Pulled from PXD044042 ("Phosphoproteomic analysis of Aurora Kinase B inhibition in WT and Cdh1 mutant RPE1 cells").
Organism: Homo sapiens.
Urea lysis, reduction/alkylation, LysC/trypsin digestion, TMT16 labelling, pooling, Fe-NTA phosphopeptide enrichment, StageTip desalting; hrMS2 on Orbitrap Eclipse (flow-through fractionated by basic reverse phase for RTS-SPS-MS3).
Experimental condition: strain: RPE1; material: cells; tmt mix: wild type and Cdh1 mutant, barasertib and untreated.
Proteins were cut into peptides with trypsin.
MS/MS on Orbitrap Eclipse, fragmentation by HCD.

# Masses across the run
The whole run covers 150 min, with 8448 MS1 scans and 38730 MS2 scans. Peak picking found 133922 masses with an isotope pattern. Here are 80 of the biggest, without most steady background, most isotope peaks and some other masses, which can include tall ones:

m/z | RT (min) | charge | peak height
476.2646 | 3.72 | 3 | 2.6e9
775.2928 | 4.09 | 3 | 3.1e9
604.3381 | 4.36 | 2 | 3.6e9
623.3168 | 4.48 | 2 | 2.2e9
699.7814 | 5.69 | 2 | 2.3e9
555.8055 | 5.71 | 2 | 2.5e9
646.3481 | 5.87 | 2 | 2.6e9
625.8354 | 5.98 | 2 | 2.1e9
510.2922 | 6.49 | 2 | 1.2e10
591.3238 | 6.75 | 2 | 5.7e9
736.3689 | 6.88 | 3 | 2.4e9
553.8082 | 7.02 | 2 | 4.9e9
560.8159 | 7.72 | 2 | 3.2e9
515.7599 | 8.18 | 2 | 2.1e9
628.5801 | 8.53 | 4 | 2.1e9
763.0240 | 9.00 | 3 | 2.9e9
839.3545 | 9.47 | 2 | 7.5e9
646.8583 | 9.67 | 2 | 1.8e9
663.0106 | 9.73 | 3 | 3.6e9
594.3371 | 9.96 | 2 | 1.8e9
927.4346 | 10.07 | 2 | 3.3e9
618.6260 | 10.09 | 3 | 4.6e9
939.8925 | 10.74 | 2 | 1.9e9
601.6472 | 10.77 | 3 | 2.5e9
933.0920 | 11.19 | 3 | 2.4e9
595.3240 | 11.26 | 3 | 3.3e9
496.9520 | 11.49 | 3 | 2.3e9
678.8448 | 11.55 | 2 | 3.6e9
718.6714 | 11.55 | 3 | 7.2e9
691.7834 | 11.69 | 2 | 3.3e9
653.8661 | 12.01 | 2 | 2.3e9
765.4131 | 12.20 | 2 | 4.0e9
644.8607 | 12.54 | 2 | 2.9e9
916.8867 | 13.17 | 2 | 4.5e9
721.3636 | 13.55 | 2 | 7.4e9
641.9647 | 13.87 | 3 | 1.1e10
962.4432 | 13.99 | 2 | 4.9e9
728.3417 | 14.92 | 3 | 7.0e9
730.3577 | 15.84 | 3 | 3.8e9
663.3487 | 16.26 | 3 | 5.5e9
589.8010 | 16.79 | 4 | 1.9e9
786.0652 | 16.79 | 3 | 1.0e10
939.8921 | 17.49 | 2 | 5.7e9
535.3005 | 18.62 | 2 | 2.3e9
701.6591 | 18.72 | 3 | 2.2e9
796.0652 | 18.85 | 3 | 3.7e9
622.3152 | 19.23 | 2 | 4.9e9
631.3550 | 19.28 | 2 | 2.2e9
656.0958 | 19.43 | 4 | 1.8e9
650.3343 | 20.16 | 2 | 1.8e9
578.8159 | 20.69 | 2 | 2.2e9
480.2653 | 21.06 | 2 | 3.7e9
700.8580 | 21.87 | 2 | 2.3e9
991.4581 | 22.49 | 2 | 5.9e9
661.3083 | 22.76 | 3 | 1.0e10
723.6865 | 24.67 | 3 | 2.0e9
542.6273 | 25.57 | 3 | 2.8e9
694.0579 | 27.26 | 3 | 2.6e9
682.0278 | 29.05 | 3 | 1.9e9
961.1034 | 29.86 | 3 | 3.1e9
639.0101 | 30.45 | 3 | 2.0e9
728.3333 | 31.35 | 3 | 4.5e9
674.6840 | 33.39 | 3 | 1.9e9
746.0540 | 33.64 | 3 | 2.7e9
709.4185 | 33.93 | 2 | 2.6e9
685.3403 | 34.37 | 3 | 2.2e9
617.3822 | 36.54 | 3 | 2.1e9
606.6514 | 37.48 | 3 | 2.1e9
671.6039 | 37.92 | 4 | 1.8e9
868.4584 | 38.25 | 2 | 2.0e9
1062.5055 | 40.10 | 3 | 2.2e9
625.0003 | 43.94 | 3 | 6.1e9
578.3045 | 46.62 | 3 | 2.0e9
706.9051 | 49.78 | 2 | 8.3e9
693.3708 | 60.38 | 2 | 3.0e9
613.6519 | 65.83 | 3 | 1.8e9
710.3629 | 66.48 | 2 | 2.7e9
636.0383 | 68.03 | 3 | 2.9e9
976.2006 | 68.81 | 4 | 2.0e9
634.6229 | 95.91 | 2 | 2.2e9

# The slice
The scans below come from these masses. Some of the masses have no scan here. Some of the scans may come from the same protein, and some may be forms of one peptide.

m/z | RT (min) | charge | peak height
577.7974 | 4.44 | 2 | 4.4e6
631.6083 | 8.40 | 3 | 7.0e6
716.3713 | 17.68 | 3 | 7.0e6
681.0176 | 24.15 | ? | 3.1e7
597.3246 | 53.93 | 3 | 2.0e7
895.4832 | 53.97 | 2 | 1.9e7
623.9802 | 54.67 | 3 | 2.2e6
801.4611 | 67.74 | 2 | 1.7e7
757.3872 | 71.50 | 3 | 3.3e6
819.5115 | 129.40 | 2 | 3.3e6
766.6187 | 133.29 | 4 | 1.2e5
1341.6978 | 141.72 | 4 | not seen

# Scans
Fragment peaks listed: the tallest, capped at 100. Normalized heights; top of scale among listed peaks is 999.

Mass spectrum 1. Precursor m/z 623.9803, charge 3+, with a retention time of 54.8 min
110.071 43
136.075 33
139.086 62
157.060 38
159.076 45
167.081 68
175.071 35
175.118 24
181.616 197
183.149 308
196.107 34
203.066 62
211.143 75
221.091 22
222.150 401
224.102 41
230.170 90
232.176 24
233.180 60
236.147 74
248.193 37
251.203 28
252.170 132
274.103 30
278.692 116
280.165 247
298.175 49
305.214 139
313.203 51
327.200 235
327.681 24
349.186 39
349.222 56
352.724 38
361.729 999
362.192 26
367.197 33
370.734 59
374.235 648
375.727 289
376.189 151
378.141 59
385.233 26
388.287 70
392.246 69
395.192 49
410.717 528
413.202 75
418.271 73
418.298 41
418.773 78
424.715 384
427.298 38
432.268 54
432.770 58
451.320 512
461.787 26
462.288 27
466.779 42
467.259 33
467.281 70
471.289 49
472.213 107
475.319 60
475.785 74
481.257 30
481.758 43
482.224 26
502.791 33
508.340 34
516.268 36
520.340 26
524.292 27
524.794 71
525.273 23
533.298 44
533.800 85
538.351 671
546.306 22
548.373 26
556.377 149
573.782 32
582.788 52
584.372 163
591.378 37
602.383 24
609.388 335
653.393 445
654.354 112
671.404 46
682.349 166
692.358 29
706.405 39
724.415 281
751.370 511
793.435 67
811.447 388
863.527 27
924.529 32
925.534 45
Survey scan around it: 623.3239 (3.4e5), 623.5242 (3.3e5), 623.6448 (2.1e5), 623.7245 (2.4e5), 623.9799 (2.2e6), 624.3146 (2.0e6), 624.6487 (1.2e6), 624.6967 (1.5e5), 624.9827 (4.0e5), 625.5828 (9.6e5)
Proposed sequence: [TMTpro]-S[Phospho]PIS[Phospho]PLSDASK[TMTpro]
Confidence: firm, 99%
Source protein: AF4/FMR2 family member 3 (AFF3, P51826)
Ions assigned: {"internal SDA": 274.103, "internal PLS-H2O": 280.165, "internal PLS": 298.175, "cleaved tag": 305.214, "internal PIS[Phospho]": 378.141, "internal PLSD": 413.202, "y1": 451.320, "b2-H3PO4": 471.289, "b1": 472.213, "y2-H2O": 520.340, "y2": 538.351, "b3-H3PO4": 584.372, "y3-H2O": 591.378, "y3": 609.388, "a3": 654.354, "b3": 682.349, "y4-H2O": 706.405, "y4": 724.415, "b4-H3PO4": 751.370, "y5-H2O": 793.435, "y5": 811.447, "y6": 924.529}

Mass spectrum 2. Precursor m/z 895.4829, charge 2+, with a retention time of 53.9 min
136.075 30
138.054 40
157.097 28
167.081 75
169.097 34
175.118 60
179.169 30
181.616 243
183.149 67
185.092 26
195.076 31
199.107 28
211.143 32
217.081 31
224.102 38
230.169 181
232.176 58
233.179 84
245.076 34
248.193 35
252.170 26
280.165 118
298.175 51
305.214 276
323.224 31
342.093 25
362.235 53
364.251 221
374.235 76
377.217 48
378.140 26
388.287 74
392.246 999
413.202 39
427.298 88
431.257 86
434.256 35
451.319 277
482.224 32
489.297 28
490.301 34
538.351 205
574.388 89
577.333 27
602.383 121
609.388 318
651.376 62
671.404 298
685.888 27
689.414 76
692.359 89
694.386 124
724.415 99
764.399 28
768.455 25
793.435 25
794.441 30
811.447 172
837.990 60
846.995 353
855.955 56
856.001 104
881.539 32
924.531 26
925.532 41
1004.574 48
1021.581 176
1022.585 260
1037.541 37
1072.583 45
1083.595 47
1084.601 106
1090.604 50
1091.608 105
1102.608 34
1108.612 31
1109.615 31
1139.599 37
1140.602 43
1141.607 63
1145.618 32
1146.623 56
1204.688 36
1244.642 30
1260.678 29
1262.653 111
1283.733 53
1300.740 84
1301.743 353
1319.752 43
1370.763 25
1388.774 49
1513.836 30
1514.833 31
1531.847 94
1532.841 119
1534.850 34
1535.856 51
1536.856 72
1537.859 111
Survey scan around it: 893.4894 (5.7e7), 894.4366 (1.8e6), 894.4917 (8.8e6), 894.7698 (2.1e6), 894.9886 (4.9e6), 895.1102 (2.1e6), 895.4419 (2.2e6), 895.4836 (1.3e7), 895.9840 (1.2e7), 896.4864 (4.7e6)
Compared with scan 1, this peptide measures about 79.97 Da lighter. Recurring here: that scan's y1, y2, y3, y4, y5 and y6. Moved by the same mass: scan 1's b1 to 392.246, b3 to 602.383.
Proposed sequence: [TMTpro]-SPIS[Phospho]PLSDASK[TMTpro]
Confidence: firm, 99%
Source protein: AF4/FMR2 family member 3 (AFF3, P51826)
Ions assigned: {"internal PLS-H2O": 280.165, "internal PLS": 298.175, "cleaved tag": 305.214, "a1": 364.251, "internal PIS[Phospho]": 378.140, "b1": 392.246, "internal PLSD": 413.202, "y1": 451.319, "b2": 489.297, "y2": 538.351, "a3": 574.388, "b3": 602.383, "y3": 609.388, "b4-H3PO4": 671.404, "y4": 724.415, "b5-H3PO4": 768.455, "y5-H2O": 793.435, "y5": 811.447, "b6-H3PO4": 881.539, "y6": 924.531, "y7": 1021.581, "b8-H3PO4": 1083.595, "y8-H3PO4": 1090.604, "y10-H3PO4": 1300.740}

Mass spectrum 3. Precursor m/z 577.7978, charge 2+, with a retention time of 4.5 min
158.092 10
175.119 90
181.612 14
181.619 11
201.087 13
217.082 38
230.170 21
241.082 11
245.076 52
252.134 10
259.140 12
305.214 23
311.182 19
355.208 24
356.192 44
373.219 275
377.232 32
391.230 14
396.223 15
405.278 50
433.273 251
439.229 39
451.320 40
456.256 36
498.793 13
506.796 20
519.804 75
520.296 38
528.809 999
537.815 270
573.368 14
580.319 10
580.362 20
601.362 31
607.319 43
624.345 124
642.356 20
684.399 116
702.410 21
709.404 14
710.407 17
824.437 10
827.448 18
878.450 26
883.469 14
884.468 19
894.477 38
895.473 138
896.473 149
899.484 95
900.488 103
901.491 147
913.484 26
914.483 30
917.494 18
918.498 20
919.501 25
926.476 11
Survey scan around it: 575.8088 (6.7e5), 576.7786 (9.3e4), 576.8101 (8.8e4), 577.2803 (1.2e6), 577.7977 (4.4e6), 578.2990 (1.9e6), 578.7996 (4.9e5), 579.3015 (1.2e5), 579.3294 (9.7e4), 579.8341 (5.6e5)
Proposed sequence: [TMTpro]-QPAT[Phospho]PTR
Confidence: good, 90%
Source protein: Cytoplasmic dynein 1 light intermediate chain 2 (DYNC1LI2, O43237) (or a close relative)
Ions assigned: {"y1-NH3": 158.092, "y1": 175.119, "y2-NH3": 259.140, "cleaved tag": 305.214, "y3-H2O": 355.208, "y3-NH3": 356.192, "y3": 373.219, "a1": 405.278, "b1": 433.273, "y4-H3PO4": 456.256, "parent-H3PO4 2+": 528.809, "a3": 573.368, "b3": 601.362, "y6-H3PO4": 624.345, "b4-H3PO4": 684.399}

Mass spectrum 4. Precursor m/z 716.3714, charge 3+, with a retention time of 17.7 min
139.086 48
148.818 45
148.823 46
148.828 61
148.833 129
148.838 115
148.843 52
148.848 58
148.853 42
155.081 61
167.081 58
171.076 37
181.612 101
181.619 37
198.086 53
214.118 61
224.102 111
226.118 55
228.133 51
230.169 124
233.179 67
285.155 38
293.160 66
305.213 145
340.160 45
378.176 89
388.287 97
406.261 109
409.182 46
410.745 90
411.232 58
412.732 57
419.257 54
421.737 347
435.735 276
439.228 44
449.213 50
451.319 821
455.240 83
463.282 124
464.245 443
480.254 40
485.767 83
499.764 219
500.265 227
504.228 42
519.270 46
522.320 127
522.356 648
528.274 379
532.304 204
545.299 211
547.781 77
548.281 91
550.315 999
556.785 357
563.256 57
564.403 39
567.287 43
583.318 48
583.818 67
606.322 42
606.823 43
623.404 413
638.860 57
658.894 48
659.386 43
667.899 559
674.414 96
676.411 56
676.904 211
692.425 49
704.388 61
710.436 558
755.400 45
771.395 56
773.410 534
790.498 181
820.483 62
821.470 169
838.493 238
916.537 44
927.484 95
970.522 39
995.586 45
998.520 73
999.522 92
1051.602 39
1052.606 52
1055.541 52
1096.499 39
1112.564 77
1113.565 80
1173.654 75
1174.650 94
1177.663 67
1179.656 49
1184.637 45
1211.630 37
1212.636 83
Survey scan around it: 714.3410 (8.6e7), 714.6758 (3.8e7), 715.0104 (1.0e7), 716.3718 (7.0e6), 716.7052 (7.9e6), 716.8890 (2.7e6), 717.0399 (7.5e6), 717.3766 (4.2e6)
Proposed sequence: [TMTpro]-TGSPGS[Phospho]PGAGGVQSTAK[TMTpro]
Confidence: firm, 99%
Source protein: Cytoplasmic dynein 1 light intermediate chain 2 (DYNC1LI2, O43237)
Ions assigned: {"internal PG": 155.081, "internal GGV": 214.118, "internal PGA": 226.118, "internal VQ": 228.133, "internal GVQ": 285.155, "cleaved tag": 305.213, "internal PGAGG": 340.160, "b1": 406.261, "y5-H2O 2+": 410.745, "y5-NH3 2+": 411.232, "internal PGAGGV": 439.228, "y1": 451.319, "b2": 463.282, "a3": 522.320, "y2": 522.356, "b3-H2O": 532.304, "b3": 550.315, "y3": 623.404, "y11 2+": 638.860, "y4-H2O": 692.425, "b5": 704.388, "y4": 710.436, "b6-H3PO4": 773.410, "y5-H2O": 820.483, "y5-NH3": 821.470, "y5": 838.493, "b8-H3PO4": 927.484, "b9-H3PO4": 998.520, "b9-H3PO4 M+1": 999.522, "y8": 1051.602, "b10-H3PO4": 1055.541, "b9": 1096.499, "b11-H3PO4": 1112.564, "b11-H3PO4 M+1": 1113.565, "y10": 1179.656, "b12-H3PO4": 1211.630}

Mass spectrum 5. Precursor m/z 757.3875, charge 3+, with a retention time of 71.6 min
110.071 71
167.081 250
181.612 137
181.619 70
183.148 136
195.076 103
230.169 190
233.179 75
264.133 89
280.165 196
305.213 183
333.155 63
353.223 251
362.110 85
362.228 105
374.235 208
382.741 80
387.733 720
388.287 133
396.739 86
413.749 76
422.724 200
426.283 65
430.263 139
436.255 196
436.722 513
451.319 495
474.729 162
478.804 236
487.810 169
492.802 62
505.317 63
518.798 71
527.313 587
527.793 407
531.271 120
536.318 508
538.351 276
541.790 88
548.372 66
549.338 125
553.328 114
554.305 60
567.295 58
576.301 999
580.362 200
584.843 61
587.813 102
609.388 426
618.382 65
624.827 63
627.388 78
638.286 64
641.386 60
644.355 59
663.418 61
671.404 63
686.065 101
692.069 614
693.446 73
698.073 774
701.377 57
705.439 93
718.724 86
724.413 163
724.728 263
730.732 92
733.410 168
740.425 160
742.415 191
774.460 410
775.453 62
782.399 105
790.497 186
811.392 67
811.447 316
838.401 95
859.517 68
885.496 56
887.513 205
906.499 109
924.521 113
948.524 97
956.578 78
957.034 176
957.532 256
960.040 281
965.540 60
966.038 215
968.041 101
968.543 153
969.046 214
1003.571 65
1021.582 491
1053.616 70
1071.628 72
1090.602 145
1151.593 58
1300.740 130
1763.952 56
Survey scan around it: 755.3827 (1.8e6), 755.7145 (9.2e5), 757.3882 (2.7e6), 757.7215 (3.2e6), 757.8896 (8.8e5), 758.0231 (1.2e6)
Compared with scan 1, this peptide measures about 400.22 Da heavier. The peaks in common include scan 1's y1, y2, y3, y4 and y5.
Proposed sequence: [TMTpro]-MLRS[Phospho]PIS[Phospho]PLSDASK[TMTpro]
Confidence: firm, 99%
Source protein: AF4/FMR2 family member 3 (AFF3, P51826)
Ions assigned: {"cleaved tag": 305.213, "b3 2+": 353.223, "b4-H3PO4 2+": 387.733, "b1": 436.255, "b4 2+": 436.722, "y1": 451.319, "b6-H3PO4 2+": 492.802, "y2": 538.351, "b6 2+": 541.790, "b2": 549.338, "b7-H3PO4 2+": 576.301, "y3": 609.388, "b8-H3PO4 2+": 624.827, "b3": 705.439, "y4": 724.413, "parent-H3PO4 3+": 724.728, "b4-H3PO4": 774.460, "b11-H3PO4 2+": 782.399, "y5": 811.447, "y7-H2O": 1003.571, "y7": 1021.582, "y8-H3PO4": 1090.602, "b7-H3PO4": 1151.593, "y10-H3PO4": 1300.740}

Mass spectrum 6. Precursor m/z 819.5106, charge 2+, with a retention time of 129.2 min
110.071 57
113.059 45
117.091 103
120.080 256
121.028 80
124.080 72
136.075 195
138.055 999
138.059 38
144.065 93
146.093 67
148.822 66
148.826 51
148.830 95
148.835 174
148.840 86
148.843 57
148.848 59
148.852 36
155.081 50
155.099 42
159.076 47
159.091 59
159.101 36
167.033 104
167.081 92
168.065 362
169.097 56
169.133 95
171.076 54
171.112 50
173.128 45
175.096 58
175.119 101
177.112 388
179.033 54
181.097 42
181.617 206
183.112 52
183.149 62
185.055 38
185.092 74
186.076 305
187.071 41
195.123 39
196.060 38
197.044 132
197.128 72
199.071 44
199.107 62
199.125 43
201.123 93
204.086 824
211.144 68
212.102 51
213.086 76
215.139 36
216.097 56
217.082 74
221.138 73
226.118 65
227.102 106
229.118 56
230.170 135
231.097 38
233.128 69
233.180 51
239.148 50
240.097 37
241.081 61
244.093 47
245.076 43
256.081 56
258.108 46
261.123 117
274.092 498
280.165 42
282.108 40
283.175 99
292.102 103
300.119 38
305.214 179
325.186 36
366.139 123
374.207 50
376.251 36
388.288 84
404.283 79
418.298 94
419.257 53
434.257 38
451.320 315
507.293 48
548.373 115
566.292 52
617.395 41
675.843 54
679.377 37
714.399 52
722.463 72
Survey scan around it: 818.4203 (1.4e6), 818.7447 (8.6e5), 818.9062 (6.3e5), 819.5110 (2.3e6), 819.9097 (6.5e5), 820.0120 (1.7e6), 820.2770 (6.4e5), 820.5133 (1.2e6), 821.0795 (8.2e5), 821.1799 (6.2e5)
Proposed sequence: no reliable match

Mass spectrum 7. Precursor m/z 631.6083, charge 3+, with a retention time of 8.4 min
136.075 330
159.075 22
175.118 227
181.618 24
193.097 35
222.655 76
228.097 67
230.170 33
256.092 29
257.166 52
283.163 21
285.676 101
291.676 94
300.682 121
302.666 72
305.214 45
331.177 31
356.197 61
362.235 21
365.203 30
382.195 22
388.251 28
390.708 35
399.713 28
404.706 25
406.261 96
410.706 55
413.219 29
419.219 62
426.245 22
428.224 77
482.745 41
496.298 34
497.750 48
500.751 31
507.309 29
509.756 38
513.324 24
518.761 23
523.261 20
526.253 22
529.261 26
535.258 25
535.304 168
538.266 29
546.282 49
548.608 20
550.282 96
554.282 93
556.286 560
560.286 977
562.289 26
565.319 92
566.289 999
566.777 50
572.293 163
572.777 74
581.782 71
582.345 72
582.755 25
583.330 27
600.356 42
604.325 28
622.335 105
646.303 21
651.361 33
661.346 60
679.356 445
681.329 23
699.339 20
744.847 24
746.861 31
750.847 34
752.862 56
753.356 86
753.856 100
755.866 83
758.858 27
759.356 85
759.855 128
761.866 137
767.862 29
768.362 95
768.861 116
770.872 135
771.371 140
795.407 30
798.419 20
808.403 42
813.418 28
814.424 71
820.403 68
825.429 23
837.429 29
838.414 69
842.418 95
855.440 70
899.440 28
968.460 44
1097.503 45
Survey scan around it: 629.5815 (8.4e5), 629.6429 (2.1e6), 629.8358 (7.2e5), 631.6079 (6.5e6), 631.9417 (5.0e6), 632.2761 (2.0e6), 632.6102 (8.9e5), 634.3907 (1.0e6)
Proposed sequence: [TMTpro]-TESGYGS[Phospho]ESS[Phospho]LRR
Confidence: good, 95%
Source protein: Ceramide transfer protein (CERT1, Q9Y5P4)
Ions assigned: {"imm Y": 136.075, "y1": 175.118, "y3 2+": 222.655, "y4-H3PO4 2+": 257.166, "y5-H3PO4 2+": 300.682, "cleaved tag": 305.214, "y6-H3PO4 2+": 365.203, "b1": 406.261, "a2": 507.309, "y4-H3PO4": 513.324, "b2": 535.304, "y5-H3PO4": 600.356, "b3-H2O": 604.325, "b3": 622.335, "a4": 651.361, "b4-H2O": 661.346, "b4": 679.356, "a5": 814.424, "b5": 842.418, "b6": 899.440, "b7-H3PO4": 968.460, "b8-H3PO4": 1097.503}

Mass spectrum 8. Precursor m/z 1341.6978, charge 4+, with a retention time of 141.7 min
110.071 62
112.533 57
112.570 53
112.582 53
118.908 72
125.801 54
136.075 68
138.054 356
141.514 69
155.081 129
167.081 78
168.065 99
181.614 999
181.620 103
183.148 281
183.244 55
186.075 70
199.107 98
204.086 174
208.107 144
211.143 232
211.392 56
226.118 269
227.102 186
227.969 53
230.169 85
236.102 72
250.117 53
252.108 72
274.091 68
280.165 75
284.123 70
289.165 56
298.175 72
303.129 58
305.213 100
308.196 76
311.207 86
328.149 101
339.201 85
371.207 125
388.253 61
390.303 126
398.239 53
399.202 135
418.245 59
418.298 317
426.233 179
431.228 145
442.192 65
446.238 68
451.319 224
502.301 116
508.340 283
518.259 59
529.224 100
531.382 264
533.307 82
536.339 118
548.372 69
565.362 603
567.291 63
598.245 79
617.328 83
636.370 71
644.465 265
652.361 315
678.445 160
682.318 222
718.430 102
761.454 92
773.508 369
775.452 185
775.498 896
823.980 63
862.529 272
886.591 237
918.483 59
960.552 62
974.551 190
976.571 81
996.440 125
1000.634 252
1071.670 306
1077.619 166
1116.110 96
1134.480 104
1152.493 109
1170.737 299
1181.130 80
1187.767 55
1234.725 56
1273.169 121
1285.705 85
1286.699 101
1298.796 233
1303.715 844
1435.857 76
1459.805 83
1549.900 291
Proposed sequence: [TMTpro]-ILLMDTFFQIVIYLGETIAQWRK[TMTpro]AGYQDMPEY[Phospho]ENFK[TMTpro]
Confidence: speculative, 20%
Other possibilities: [TMTpro]-ILLMDTFFQIVIYLGETIAQWRK[TMTpro]AGY[Phospho]QDMPEYENFK[TMTpro] (speculative, 15%); [TMTpro]-ILLMDTFFQIVIY[Phospho]LGETIAQWRK[TMTpro]AGYQDMPEYENFK[TMTpro] (speculative, 10%); [TMTpro]-ILLMDT[Phospho]FFQIVIYLGETIAQWRK[TMTpro]AGYQDMPEYENFK[TMTpro] (speculative, 5%)
The doubt is over which residue is modified.
Source protein: Protein transport protein Sec23B (SEC23B, Q15437), if the peptide is right
Ions assigned, assuming the first: {"imm Y": 136.075, "cleaved tag": 305.213, "a1": 390.303, "b1": 418.298, "y1": 451.319, "b2": 531.382, "b3": 644.465, "b4": 775.498, "b8": 1285.705, "b8 M+1": 1286.699}

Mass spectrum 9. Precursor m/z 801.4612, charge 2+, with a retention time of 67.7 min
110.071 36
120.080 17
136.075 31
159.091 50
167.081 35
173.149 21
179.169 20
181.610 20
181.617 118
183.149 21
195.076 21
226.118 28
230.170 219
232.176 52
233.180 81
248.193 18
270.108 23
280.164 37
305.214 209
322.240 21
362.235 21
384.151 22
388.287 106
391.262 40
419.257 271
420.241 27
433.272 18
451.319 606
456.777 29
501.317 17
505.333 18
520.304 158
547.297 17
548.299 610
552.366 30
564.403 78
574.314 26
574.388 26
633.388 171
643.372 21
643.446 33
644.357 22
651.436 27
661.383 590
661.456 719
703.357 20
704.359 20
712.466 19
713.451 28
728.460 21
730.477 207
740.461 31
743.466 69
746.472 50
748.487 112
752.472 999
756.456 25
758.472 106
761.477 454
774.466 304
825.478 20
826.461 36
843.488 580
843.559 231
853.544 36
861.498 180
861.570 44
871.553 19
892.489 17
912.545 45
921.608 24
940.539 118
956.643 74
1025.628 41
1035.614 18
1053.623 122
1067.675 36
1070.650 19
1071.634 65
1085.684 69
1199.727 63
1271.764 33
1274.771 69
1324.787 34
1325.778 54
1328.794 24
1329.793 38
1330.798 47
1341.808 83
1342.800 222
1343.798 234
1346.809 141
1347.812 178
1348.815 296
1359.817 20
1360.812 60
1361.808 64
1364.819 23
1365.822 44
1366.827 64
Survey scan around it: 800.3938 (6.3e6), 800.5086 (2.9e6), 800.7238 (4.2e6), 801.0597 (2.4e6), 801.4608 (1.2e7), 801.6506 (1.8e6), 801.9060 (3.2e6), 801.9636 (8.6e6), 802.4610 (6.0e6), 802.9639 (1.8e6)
Proposed sequence: [TMTpro]-NELLS[Phospho]PLK[TMTpro]
Confidence: firm, 99%
Source protein: AF4/FMR2 family member 3 (AFF3, P51826)
Ions assigned: {"cleaved tag": 305.214, "a1": 391.262, "b1": 419.257, "y1": 451.319, "a2": 520.304, "b2": 548.299, "y2": 564.403, "a3": 633.388, "b3-H2O": 643.372, "y3-H2O": 643.446, "b3-NH3": 644.357, "b3": 661.383, "y3": 661.456, "y4-H3PO4": 730.477, "a4": 746.472, "parent-H3PO4 2+": 752.472, "b4-H2O": 756.456, "b4": 774.466, "b5-H3PO4": 843.488, "y5-H3PO4": 843.559, "b6-H3PO4": 940.539, "y6-H3PO4": 956.643, "b7-H3PO4": 1053.623, "y7-H3PO4": 1085.684}

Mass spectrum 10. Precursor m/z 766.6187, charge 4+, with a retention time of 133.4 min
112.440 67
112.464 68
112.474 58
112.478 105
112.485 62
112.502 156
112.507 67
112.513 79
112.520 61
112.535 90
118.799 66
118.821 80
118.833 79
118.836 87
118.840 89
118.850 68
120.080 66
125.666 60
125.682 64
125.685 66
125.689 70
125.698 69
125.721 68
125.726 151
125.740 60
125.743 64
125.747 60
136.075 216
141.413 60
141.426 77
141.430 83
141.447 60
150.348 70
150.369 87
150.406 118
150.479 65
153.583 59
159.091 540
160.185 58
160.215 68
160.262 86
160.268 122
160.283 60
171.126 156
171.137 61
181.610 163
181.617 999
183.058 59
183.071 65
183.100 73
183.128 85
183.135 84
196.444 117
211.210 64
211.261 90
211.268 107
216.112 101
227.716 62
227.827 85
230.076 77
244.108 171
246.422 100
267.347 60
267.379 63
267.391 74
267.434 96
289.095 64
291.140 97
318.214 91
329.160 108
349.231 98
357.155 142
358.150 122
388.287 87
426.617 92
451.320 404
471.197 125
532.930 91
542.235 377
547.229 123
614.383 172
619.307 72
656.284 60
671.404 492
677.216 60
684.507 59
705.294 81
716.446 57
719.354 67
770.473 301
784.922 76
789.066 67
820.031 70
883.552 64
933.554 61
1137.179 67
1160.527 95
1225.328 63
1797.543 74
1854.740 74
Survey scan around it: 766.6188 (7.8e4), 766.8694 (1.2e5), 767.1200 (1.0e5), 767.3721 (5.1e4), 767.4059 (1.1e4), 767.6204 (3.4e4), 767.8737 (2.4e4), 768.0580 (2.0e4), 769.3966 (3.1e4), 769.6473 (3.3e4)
Proposed sequence: [Acetyl]-AGWNAYIDNLMADGTC[Carbamidomethyl]QDAAIVGYK[TMTpro]
Confidence: good, 90%
Source protein: Profilin-1 (PFN1, P07737)
Ions assigned: {"imm Y": 136.075, "imm W": 159.091, "a3": 329.160, "b3": 357.155, "internal GWN": 358.150, "y1": 451.320, "b4": 471.197, "b5": 542.235, "y2": 614.383, "y3": 671.404, "b6": 705.294, "y4": 770.473, "y5": 883.552, "b10": 1160.527}

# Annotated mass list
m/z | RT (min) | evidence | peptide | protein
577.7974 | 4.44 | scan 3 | [TMTpro]-QPAT[Phospho]PTR | DYNC1LI2 (or a close relative)
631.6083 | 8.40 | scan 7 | [TMTpro]-TESGYGS[Phospho]ESS[Phospho]LRR | CERT1
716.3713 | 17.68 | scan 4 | [TMTpro]-TGSPGS[Phospho]PGAGGVQSTAK[TMTpro] | DYNC1LI2
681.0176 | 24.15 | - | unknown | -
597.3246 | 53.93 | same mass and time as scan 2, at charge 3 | [TMTpro]-SPIS[Phospho]PLSDASK[TMTpro] | AFF3
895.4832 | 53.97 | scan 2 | [TMTpro]-SPIS[Phospho]PLSDASK[TMTpro] | AFF3
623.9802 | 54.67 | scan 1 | [TMTpro]-S[Phospho]PIS[Phospho]PLSDASK[TMTpro] | AFF3
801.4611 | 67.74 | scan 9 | [TMTpro]-NELLS[Phospho]PLK[TMTpro] | AFF3
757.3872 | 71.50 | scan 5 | [TMTpro]-MLRS[Phospho]PIS[Phospho]PLSDASK[TMTpro] | AFF3
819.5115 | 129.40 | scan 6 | unknown | -
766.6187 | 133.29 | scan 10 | [Acetyl]-AGWNAYIDNLMADGTC[Carbamidomethyl]QDAAIVGYK[TMTpro] | PFN1
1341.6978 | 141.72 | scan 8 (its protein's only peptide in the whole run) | [TMTpro]-ILLMDTFFQIVIYLGETIAQWRK[TMTpro]AGYQDMPEY[Phospho]ENFK[TMTpro] (only a guess) | SEC23B, if the peptide is right (rests on one peptide)

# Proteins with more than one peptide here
- Scans 1, 2, 5 and 9: 3 peptides of AF4/FMR2 family member 3 (AFF3, P51826). These scans cover residues 751-758 and 875-888 of its 1226 residues.
- Scans 3 and 4: 2 peptides of Cytoplasmic dynein 1 light intermediate chain 2 (DYNC1LI2, O43237). These scans cover residues 373-379 and 441-457 of its 492 residues. 1 of the peptides could also come from a close relative.